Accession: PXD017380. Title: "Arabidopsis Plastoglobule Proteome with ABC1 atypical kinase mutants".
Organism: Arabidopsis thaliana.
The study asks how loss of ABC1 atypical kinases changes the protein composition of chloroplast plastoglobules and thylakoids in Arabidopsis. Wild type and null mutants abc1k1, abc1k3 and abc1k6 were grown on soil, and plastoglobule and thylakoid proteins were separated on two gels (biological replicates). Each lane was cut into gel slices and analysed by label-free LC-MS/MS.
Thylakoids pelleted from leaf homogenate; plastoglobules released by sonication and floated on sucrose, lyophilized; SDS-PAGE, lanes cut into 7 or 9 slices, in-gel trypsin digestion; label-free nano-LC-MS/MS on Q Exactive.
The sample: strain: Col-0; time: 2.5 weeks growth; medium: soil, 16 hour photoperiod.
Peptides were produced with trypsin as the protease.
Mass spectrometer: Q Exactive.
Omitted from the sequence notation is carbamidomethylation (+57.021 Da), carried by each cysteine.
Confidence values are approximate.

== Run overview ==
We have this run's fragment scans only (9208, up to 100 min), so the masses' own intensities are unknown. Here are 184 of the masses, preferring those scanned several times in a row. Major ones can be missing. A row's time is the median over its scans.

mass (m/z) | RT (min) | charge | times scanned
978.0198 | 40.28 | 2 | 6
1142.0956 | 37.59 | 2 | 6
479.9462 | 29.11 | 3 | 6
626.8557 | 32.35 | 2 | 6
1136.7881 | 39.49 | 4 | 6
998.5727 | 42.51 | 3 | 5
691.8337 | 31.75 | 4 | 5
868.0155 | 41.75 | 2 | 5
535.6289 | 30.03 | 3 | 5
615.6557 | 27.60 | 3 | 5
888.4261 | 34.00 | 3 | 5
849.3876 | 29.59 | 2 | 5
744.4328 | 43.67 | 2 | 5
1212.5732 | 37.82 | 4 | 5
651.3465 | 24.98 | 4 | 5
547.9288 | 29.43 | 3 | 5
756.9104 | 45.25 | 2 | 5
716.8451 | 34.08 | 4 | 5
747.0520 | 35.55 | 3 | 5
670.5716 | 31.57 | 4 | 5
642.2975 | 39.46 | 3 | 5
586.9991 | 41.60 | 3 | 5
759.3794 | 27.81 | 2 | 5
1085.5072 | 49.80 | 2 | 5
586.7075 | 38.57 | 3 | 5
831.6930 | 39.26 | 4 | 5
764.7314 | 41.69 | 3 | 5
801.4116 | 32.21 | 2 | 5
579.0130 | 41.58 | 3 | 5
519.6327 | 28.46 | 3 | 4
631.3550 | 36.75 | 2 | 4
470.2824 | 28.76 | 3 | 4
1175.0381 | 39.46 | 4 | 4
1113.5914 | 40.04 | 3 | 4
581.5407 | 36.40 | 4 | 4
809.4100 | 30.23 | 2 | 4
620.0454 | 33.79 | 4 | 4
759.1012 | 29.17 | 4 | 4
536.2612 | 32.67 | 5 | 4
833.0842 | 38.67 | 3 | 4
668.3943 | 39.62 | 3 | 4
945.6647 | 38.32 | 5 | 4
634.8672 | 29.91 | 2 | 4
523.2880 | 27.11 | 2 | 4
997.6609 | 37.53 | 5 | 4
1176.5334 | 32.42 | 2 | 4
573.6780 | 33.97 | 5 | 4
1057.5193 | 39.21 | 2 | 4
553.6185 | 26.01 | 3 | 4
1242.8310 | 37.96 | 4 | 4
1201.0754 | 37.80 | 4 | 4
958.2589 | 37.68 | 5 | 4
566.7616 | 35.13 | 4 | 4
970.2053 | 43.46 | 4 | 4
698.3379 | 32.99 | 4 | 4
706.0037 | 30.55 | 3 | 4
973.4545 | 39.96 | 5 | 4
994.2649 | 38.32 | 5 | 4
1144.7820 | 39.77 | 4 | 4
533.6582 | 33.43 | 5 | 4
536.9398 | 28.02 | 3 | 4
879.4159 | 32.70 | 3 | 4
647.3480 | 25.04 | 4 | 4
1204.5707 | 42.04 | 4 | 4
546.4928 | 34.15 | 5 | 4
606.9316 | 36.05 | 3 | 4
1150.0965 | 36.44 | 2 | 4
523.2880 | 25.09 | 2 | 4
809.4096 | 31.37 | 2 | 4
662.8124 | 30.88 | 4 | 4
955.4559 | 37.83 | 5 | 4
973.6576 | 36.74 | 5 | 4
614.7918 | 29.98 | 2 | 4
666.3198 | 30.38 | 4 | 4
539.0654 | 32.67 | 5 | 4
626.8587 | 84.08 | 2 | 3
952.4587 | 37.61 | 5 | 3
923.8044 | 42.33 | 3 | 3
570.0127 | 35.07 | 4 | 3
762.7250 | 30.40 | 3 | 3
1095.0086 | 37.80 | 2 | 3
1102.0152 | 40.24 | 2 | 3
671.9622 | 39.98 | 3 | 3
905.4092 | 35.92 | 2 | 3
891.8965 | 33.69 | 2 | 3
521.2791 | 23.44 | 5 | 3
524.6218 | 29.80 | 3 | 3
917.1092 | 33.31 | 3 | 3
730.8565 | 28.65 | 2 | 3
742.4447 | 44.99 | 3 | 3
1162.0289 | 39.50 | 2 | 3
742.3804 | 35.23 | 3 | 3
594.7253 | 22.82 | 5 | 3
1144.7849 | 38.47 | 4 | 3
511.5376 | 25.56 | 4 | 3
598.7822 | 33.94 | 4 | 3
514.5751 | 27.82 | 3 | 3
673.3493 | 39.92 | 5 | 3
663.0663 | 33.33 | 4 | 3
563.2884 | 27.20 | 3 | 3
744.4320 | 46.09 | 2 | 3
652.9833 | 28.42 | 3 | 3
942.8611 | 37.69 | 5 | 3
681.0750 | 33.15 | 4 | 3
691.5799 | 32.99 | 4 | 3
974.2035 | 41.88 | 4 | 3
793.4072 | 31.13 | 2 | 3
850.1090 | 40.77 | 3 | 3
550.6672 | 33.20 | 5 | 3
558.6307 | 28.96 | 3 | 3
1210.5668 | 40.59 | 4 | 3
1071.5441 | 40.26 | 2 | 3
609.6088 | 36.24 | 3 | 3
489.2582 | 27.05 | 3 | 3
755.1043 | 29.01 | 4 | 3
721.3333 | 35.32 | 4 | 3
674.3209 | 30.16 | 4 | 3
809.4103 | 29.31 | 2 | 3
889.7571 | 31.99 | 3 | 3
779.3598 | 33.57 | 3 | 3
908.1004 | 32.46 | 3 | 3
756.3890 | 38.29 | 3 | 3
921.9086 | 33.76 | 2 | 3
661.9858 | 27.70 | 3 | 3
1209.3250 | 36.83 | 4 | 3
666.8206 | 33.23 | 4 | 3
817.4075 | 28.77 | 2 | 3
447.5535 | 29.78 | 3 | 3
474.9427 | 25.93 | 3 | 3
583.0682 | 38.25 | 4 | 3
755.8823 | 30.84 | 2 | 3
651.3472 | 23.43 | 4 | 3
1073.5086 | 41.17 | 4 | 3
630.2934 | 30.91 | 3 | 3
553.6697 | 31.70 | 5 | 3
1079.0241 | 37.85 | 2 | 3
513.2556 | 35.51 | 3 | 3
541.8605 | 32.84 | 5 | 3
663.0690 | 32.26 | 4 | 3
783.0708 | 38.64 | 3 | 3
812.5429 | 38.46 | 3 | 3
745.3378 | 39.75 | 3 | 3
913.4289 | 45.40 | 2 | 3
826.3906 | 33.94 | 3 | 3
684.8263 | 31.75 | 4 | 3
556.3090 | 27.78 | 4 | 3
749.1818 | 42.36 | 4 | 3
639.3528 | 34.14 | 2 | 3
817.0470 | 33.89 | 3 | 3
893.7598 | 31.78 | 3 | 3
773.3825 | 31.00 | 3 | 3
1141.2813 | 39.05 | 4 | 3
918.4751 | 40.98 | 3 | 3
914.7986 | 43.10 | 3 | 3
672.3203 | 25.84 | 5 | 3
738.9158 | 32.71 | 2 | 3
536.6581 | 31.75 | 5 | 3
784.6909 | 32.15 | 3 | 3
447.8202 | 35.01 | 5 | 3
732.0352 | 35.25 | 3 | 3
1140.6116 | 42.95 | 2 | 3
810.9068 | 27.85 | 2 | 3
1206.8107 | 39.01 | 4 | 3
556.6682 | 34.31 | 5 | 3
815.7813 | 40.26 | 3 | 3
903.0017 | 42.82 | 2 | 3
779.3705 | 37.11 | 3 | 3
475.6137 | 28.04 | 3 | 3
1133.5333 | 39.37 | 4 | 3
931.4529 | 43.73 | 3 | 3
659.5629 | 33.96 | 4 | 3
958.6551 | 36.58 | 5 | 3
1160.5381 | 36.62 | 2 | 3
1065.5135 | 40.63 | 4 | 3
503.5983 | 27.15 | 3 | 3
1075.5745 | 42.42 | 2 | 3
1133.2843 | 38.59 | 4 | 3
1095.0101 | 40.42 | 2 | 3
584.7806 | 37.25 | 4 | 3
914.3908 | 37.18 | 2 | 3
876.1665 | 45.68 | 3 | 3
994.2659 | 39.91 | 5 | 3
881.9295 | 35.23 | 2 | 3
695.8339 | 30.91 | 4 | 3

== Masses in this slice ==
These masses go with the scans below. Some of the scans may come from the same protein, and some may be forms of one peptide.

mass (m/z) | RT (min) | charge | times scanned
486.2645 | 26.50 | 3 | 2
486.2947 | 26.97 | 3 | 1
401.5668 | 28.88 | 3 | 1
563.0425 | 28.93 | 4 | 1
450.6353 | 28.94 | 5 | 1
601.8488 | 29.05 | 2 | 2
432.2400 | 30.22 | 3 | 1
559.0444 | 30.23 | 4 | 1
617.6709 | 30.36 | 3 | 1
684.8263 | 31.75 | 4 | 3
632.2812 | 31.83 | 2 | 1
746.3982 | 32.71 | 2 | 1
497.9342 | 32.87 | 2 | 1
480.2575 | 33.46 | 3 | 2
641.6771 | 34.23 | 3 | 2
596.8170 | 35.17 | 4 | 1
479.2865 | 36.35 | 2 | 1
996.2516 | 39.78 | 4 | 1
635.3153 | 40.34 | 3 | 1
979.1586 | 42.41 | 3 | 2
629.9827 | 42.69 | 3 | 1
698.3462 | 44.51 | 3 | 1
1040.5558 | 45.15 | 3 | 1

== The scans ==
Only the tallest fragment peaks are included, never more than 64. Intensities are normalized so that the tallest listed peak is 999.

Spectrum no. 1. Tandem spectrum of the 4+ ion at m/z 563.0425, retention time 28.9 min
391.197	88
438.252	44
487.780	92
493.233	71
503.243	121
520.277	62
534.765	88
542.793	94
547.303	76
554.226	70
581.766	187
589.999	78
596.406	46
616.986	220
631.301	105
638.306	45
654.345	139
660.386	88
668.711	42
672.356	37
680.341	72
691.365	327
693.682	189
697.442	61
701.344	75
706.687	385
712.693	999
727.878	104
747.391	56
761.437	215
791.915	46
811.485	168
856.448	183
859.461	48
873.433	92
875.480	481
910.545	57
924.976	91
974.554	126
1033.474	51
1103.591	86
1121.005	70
First choice: IGTEHEKFGFEVNTLRPM(ox)K [99%]
Source protein: Glutamate--cysteine ligase, chloroplastic (GSH1, P46309)
Ion assignments: 391.197 -> y3, 487.780 -> y8(2+), 547.303 -> y4, 616.986 -> y15(3+), 638.306 -> b11(2+), 654.345 -> y11(2+), 660.386 -> y5, 693.682 -> y17(3+), 697.442 -> y6-CH4SO, 712.693 -> y18(3+), 727.878 -> y12(2+), 761.437 -> y6, 811.485 -> y7-CH4SO, 856.448 -> y14(2+), 875.480 -> y7, 910.545 -> y8-CH4SO, 924.976 -> y15(2+), 974.554 -> y8, 1103.591 -> y9

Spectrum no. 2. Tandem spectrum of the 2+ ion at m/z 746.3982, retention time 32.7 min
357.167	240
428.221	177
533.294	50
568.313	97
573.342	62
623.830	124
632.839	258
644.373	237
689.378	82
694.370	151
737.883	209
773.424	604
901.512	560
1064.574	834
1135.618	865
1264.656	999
First choice: NLEAYKEALEGVR [99%]
Source protein: Diaminopimelate decarboxylase 2, chloroplastic (LYSA2, Q94A94)
Ion assignments: 428.221 -> b4, 568.313 -> y10(2+), 573.342 -> y5, 623.830 -> y11-H2O(2+), 632.839 -> y11(2+), 644.373 -> y6, 689.378 -> y12(2+), 737.883 -> precursor-NH3(2+), 773.424 -> y7, 901.512 -> y8, 1064.574 -> y9, 1135.618 -> y10, 1264.656 -> y11

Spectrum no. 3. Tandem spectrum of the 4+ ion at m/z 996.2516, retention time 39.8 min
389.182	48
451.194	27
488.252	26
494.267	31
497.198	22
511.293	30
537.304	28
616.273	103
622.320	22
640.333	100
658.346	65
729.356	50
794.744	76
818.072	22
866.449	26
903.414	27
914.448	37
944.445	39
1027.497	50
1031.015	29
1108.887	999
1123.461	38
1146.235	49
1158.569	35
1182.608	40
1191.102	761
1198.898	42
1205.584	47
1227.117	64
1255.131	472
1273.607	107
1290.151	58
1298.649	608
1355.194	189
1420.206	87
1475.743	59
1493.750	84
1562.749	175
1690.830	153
First choice: QSISLEPGGQFELSGAPLETLHQTCAE(me)VNSHLYQVK [35%]
Source protein: Glutamate--cysteine ligase, chloroplastic (GSH1, P46309), if the peptide is right
Ion assignments: 511.293 -> b5-H2O, 537.304 -> y4, 616.273 -> PGGQFE internal, 640.333 -> b6-H2O, 658.346 -> b6, 914.448 -> y15(2+), 1108.887 -> y30(3+), 1191.102 -> y20(2+), 1255.131 -> y22(2+), 1273.607 -> b12, 1298.649 -> y23(2+), 1355.194 -> y24(2+), 1690.830 -> y14

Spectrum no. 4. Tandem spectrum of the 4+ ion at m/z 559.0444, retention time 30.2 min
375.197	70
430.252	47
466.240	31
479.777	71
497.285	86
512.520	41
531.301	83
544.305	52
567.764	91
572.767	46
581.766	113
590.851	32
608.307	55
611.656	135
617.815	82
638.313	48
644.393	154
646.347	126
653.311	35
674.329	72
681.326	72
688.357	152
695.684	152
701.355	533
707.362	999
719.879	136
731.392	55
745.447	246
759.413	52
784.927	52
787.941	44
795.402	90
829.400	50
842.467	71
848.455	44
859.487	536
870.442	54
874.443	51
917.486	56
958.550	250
Compared with scan 1, this peptide measures about 15.99 Da lighter. Shared peaks include that scan's b11(2+). Shifted by that mass: that scan's y4 to 531.301, y5 to 644.393, y6 to 745.447, y7 to 859.487, y8 to 958.550.
First choice: IGTEHEKFGFEVNTLRPMK [99%]
Source protein: Glutamate--cysteine ligase, chloroplastic (GSH1, P46309)
Ion assignments: 430.252 -> y7(2+), 479.777 -> y8(2+), 531.301 -> y4, 544.305 -> y9(2+), 611.656 -> y15(3+), 638.313 -> b11(2+), 644.393 -> y5, 646.347 -> y11(2+), 688.357 -> y17(3+), 707.362 -> y18(3+), 719.879 -> y12(2+), 745.447 -> y6, 795.402 -> b7, 842.467 -> y7-NH3, 848.455 -> y14(2+), 859.487 -> y7, 958.550 -> y8

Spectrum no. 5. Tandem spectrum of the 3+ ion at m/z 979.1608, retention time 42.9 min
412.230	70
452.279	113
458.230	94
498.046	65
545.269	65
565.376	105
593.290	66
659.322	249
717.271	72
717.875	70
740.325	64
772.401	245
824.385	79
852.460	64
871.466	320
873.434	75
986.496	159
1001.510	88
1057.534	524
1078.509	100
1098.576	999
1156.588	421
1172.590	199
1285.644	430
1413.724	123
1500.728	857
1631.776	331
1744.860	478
First choice: ALSSAYM(ox)PIGAILMSQEVADVINSHSSK [99%]
Source protein: Gamma-aminobutyrate transaminase POP2, mitochondrial (POP2, Q94CE5)
Ion assignments: 458.230 -> y4, 545.269 -> y5, 565.376 -> PIGAIL internal, 593.290 -> b6, 659.322 -> y6, 740.325 -> b7, 772.401 -> y7, 871.466 -> y8, 986.496 -> y9, 1057.534 -> y10, 1078.509 -> b11, 1098.576 -> y21(2+), 1156.588 -> y11, 1285.644 -> y12, 1413.724 -> y13, 1500.728 -> y14, 1631.776 -> y15, 1744.860 -> y16

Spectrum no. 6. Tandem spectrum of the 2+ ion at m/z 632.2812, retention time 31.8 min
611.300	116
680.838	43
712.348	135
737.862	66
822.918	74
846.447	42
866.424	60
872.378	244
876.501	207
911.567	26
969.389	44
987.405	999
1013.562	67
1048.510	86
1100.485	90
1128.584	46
First choice: YIDCTGMTFR [99%]
Source protein: Glutamate--cysteine ligase, chloroplastic (GSH1, P46309)
Ion assignments: 611.300 -> y5, 712.348 -> y6, 872.378 -> y7, 969.389 -> y8-H2O, 987.405 -> y8, 1100.485 -> y9

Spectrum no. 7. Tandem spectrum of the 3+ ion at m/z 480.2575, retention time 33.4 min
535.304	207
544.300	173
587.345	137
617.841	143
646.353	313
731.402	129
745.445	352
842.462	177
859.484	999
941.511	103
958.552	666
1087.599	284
Compared with scan 4, the neutral mass is about 794.40 Da lighter. Shared peaks include scan 4's y6, y7, y8, y9(2+) and y11(2+).
First choice: FGFEVNTLRPMK [99%]
Source protein: Glutamate--cysteine ligase, chloroplastic (GSH1, P46309)
Ion assignments: 535.304 -> y9-H2O(2+), 544.300 -> y9(2+), 617.841 -> y10(2+), 646.353 -> y11(2+), 745.445 -> y6, 842.462 -> y7-NH3, 859.484 -> y7, 941.511 -> y8-NH3, 958.552 -> y8, 1087.599 -> y9

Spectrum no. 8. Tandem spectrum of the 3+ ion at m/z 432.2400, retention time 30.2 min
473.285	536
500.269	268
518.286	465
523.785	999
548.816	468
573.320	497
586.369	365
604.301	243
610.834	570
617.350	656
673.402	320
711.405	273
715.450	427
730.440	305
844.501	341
First choice: GQEHLLVELEK [90%]
Source protein: Protein EARLY-RESPONSIVE TO DEHYDRATION 7, chloroplastic (ERD7, O48832)
Ion assignments: 500.269 -> y4-H2O, 518.286 -> y4, 610.834 -> y10-NH3(2+), 617.350 -> y5, 730.440 -> y6

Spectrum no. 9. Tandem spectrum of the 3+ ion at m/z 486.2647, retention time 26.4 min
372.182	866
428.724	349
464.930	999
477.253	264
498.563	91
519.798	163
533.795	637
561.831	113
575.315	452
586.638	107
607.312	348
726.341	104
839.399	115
First choice: WRREDIPIM(ox)PK [99%]
Source protein: Glutamate--cysteine ligase, chloroplastic (GSH1, P46309)
Ion assignments: 372.182 -> b5(2+), 428.724 -> b6(2+), 464.930 -> precursor-CH4SO(3+), 477.253 -> b7(2+), 533.795 -> b8(2+), 607.312 -> b9(2+), 726.341 -> b5-NH3

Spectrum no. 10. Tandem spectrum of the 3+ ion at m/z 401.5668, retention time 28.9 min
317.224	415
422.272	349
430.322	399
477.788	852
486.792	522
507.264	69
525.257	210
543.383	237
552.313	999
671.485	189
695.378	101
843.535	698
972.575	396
First choice: VMEGDKIIGLK [99%]
Source protein: Glutamate--cysteine ligase, chloroplastic (GSH1, P46309)
Ion assignments: 317.224 -> y3, 422.272 -> y8(2+), 477.788 -> y9-H2O(2+), 486.792 -> y9(2+), 543.383 -> y5, 552.313 -> y10(2+), 671.485 -> y6, 843.535 -> y8, 972.575 -> y9

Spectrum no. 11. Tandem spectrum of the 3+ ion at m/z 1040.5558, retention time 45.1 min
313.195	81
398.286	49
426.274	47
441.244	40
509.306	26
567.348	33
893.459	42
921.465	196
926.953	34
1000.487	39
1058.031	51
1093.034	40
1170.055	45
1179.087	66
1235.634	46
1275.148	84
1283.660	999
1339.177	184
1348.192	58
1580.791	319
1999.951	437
First choice: AGLALQPIATALFANSPFTEGKPNGFLSMR [60%]
Source protein: Glutamate--cysteine ligase, chloroplastic (GSH1, P46309), if the peptide is right
Ion assignments: 426.274 -> b5, 567.348 -> PIATAL internal, 921.465 -> y8, 926.953 -> y17(2+), 1000.487 -> y18(2+), 1235.634 -> y11, 1275.148 -> y24-NH3(2+), 1283.660 -> y24(2+), 1339.177 -> y25-NH3(2+), 1580.791 -> y14, 1999.951 -> y18

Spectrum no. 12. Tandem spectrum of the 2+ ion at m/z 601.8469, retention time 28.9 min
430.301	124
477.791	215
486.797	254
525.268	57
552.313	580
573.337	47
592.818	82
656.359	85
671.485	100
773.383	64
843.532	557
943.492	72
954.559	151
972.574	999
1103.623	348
Same neutral mass as scan 10, in a different charge state and at about the same time. Recurring here: that scan's y6, y8, y9, y9(2+) and y10(2+).
First choice: VMEGDKIIGLK [99%]
Source protein: Glutamate--cysteine ligase, chloroplastic (GSH1, P46309)
Ion assignments: 430.301 -> y4, 477.791 -> y9-H2O(2+), 486.797 -> y9(2+), 552.313 -> y10(2+), 671.485 -> y6, 773.383 -> b7, 843.532 -> y8, 943.492 -> b9, 954.559 -> y9-H2O, 972.574 -> y9, 1103.623 -> y10

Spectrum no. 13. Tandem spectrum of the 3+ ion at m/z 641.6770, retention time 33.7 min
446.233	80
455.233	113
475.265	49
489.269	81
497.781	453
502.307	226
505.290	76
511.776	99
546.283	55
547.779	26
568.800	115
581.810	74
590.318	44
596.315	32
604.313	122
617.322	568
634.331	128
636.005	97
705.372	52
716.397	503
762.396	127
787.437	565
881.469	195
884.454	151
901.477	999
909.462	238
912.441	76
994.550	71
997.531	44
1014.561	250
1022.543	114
First choice: RGYKEAGFLNAVDEVVR [99%]
Source protein: Glutamate--cysteine ligase, chloroplastic (GSH1, P46309)
Ion assignments: 446.233 -> b8-H2O(2+), 455.233 -> b8(2+), 502.307 -> y4, 505.290 -> b4, 511.776 -> b9(2+), 568.800 -> b10(2+), 604.313 -> b11(2+), 617.322 -> y5, 634.331 -> b5, 636.005 -> precursor-NH3(3+), 705.372 -> b6, 716.397 -> y6, 762.396 -> b7, 787.437 -> y7, 881.469 -> a8, 884.454 -> y8-NH3, 901.477 -> y8, 909.462 -> b8, 994.550 -> a9, 997.531 -> y9-NH3, 1014.561 -> y9, 1022.543 -> b9

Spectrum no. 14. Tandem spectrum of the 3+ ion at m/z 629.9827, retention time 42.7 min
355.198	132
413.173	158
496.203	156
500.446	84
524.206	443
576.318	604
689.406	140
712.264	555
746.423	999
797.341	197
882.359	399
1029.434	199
First choice: AVAEEMGIGFLGIGFQPK and an aluminium ion in place of three protons (+23.958 Da), position not fixed by the fragments [40%]
Source protein: Glutamate--cysteine ligase, chloroplastic (GSH1, P46309), if the peptide is right
Ion assignments: 355.198 -> y3-NH3, 496.203 -> a5, 524.206 -> b5, 576.318 -> y5, 689.406 -> y6, 712.264 -> b7, 746.423 -> y7, 882.359 -> b9, 1029.434 -> b10

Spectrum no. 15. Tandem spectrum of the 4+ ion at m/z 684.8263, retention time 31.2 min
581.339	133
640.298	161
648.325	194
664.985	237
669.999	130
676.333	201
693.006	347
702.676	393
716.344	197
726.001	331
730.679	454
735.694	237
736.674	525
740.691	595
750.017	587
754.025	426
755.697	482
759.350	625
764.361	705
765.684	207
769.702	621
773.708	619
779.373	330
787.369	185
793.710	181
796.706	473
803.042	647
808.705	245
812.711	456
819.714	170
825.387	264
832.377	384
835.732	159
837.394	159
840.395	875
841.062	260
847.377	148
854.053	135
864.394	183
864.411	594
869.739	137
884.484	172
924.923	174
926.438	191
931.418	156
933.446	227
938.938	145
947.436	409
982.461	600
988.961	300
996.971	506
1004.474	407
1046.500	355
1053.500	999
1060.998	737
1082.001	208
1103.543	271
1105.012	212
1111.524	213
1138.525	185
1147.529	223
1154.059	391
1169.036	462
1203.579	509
First choice: IDMAMASAAALVAAQCVEAAEIMGADR [40%]
Ion assignments: 787.369 -> y15-H2O(2+), 837.394 -> y16-NH3(2+), 933.446 -> y9, 1046.500 -> b11

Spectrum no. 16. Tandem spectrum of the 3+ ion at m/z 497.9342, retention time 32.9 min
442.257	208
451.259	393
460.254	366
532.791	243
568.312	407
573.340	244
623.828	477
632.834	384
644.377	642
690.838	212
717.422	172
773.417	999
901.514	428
Same neutral mass as scan 2, in a different charge state and at about the same time. Recurring here: scan 2's y5, y6, y7, y8, y10(2+) and y11(2+).
First choice: NLEAYKEALEGVR [99%]
Source protein: Diaminopimelate decarboxylase 2, chloroplastic (LYSA2, Q94A94)
Ion assignments: 442.257 -> y8-H2O(2+), 451.259 -> y8(2+), 460.254 -> y4, 532.791 -> y9(2+), 568.312 -> y10(2+), 573.340 -> y5, 623.828 -> y11-H2O(2+), 632.834 -> y11(2+), 644.377 -> y6, 773.417 -> y7, 901.514 -> y8

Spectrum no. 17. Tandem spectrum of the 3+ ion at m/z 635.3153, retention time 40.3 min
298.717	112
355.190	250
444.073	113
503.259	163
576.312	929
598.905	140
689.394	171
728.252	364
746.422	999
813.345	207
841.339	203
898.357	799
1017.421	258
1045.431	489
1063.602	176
First choice: AVAEEM(ox)GIGFLGIGFQPK, carrying an aluminium ion in place of three protons (+23.958 Da) at an undetermined site [40%]
Source protein: Glutamate--cysteine ligase, chloroplastic (GSH1, P46309), if the peptide is right
Ion assignments: 576.312 -> y5, 689.394 -> y6, 728.252 -> b7, 746.422 -> y7, 813.345 -> a8, 841.339 -> b8, 898.357 -> b9, 1045.431 -> b10, 1063.602 -> y10

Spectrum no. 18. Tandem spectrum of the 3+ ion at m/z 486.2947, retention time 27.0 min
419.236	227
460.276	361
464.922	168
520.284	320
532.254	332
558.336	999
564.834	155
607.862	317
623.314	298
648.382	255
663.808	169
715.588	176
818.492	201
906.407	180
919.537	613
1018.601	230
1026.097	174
First choice: NKVPVTGLKTPFR [99%]
Source protein: Glutamate--cysteine ligase, chloroplastic (GSH1, P46309)
Ion assignments: 419.236 -> y3, 460.276 -> y8(2+), 520.284 -> y4, 558.336 -> y10(2+), 607.862 -> y11(2+), 648.382 -> y5, 818.492 -> y7, 919.537 -> y8, 1018.601 -> y9

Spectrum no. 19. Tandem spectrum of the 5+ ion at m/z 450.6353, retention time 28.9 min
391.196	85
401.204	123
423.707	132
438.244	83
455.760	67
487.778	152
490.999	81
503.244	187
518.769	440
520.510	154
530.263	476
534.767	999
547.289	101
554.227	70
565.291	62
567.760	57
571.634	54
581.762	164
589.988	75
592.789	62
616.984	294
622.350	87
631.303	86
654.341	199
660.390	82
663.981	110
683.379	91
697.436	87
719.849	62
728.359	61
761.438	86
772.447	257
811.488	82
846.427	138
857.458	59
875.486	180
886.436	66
The same neutral mass as scan 1, at another charge and at about the same time. Recurring here: that scan's y3, y5, y6, y7, y8(2+), y11(2+) and y15(3+).
First choice: IGTEHEKFGFEVNTLRPM(ox)K [90%]
Source protein: Glutamate--cysteine ligase, chloroplastic (GSH1, P46309)
Ion assignments: 391.196 -> y3, 401.204 -> b4, 438.244 -> y7(2+), 487.778 -> y8(2+), 616.984 -> y15(3+), 622.350 -> y11-CH4SO(2+), 654.341 -> y11(2+), 660.390 -> y5, 697.436 -> y6-CH4SO, 761.438 -> y6, 857.458 -> y7-H2O, 875.486 -> y7

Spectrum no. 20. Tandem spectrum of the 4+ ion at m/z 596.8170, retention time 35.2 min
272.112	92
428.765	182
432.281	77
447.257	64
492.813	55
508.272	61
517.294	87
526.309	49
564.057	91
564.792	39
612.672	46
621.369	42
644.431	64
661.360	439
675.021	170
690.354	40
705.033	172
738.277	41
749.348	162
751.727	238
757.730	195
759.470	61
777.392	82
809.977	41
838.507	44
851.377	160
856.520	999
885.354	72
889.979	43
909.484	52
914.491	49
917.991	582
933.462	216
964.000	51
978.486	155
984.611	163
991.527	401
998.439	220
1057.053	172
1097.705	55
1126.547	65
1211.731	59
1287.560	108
First choice: LGTMFGCDKYNIKPDLVTLAK [99%]
Source protein: Gamma-aminobutyrate transaminase POP2, mitochondrial (POP2, Q94CE5)
Ion assignments: 428.765 -> y8(2+), 432.281 -> y4, 492.813 -> y9(2+), 644.431 -> y6, 661.360 -> y17(3+), 705.033 -> y18(3+), 757.730 -> y20(3+), 759.470 -> y7, 838.507 -> y8-H2O, 856.520 -> y8, 909.484 -> y16-NH3(2+), 917.991 -> y16(2+), 984.611 -> y9, 991.527 -> y17(2+), 1057.053 -> y18(2+), 1097.705 -> y10, 1211.731 -> y11, 1287.560 -> b11

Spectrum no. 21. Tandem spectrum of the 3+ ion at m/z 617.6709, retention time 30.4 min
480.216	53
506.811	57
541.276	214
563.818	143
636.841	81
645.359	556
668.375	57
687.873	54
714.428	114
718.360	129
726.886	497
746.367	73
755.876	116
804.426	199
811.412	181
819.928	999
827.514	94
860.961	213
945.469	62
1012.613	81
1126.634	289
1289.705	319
First choice: LVWYYNNALGRPEKK [90%]
Source protein: Gamma-aminobutyrate transaminase POP2, mitochondrial (POP2, Q94CE5)
Ion assignments: 563.818 -> y10(2+), 636.841 -> y11-NH3(2+), 645.359 -> y11(2+), 714.428 -> y6, 726.886 -> y12(2+), 811.412 -> y13-NH3(2+), 819.928 -> y13(2+), 827.514 -> y7, 1126.634 -> y10, 1289.705 -> y11

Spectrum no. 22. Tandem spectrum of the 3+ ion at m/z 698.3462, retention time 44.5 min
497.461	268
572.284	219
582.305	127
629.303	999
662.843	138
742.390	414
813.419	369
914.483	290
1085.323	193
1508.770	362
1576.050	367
First choice: YLDSLAGLWCTALGGNEPR [90%]
Source protein: Gamma-aminobutyrate transaminase POP2, mitochondrial (POP2, Q94CE5)
Ion assignments: 572.284 -> y5, 629.303 -> y6, 742.390 -> y7, 813.419 -> y8, 914.483 -> y9

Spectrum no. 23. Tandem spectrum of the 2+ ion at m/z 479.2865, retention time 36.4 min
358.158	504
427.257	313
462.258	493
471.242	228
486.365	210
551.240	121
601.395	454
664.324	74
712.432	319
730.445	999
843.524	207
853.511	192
First choice: NLEDLIIK [99%]
Source protein: Gamma-aminobutyrate transaminase POP2, mitochondrial (POP2, Q94CE5)
Ion assignments: 358.158 -> LED internal, 471.242 -> LEDL internal, 486.365 -> y4, 601.395 -> y5, 712.432 -> y6-H2O, 730.445 -> y6, 843.524 -> y7

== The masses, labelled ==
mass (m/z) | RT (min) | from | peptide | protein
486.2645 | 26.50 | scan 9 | WRREDIPIM(ox)PK | GSH1
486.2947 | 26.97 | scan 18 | NKVPVTGLKTPFR | GSH1
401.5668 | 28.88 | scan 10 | VMEGDKIIGLK | GSH1
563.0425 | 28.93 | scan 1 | IGTEHEKFGFEVNTLRPM(ox)K | GSH1
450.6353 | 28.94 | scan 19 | IGTEHEKFGFEVNTLRPM(ox)K | GSH1
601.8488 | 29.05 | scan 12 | VMEGDKIIGLK | GSH1
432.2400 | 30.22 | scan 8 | GQEHLLVELEK | ERD7
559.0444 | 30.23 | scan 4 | IGTEHEKFGFEVNTLRPMK | GSH1
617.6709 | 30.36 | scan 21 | LVWYYNNALGRPEKK | POP2
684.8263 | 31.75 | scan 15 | IDMAMASAAALVAAQCVEAAEIMGADR (only a guess) | -
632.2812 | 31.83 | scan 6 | YIDCTGMTFR | GSH1
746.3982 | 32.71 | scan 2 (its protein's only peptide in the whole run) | NLEAYKEALEGVR | LYSA2 (rests on one peptide)
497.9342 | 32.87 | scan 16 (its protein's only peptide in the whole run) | NLEAYKEALEGVR | LYSA2 (rests on one peptide)
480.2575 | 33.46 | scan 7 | FGFEVNTLRPMK | GSH1
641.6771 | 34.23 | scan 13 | RGYKEAGFLNAVDEVVR | GSH1
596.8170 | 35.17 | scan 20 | LGTMFGCDKYNIKPDLVTLAK | POP2
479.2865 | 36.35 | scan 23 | NLEDLIIK | POP2
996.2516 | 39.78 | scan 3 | QSISLEPGGQFELSGAPLETLHQTCAE(me)VNSHLYQVK (only a guess) | GSH1, if the peptide is right
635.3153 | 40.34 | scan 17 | AVAEEM(ox)GIGFLGIGFQPK plus an aluminium ion in place of three protons (+23.958 Da), site not determined (only a guess) | GSH1, if the peptide is right
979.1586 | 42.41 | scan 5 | ALSSAYM(ox)PIGAILMSQEVADVINSHSSK | POP2
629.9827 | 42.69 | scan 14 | AVAEEMGIGFLGIGFQPK, carrying an aluminium ion in place of three protons (+23.958 Da) at an undetermined site (only a guess) | GSH1, if the peptide is right
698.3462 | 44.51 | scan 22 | YLDSLAGLWCTALGGNEPR | POP2
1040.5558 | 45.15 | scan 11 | AGLALQPIATALFANSPFTEGKPNGFLSMR (uncertain) | GSH1, if the peptide is right

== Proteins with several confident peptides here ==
- Scans 1, 4, 6, 7, 9, 10, 12, 13, 18 and 19: 7 peptides of Glutamate--cysteine ligase, chloroplastic (GSH1, P46309). These scans cover residues 110-128, 148-158, 216-226, 346-355, 442-454 and 476-492 of its 522 residues. Scans 3, 11, 14 and 17 may belong here too.
- Scans 5, 20, 21, 22 and 23: 5 peptides of Gamma-aminobutyrate transaminase POP2, mitochondrial (POP2, Q94CE5). These scans cover residues 89-107, 168-182, 246-253 and 307-355 of its 504 residues.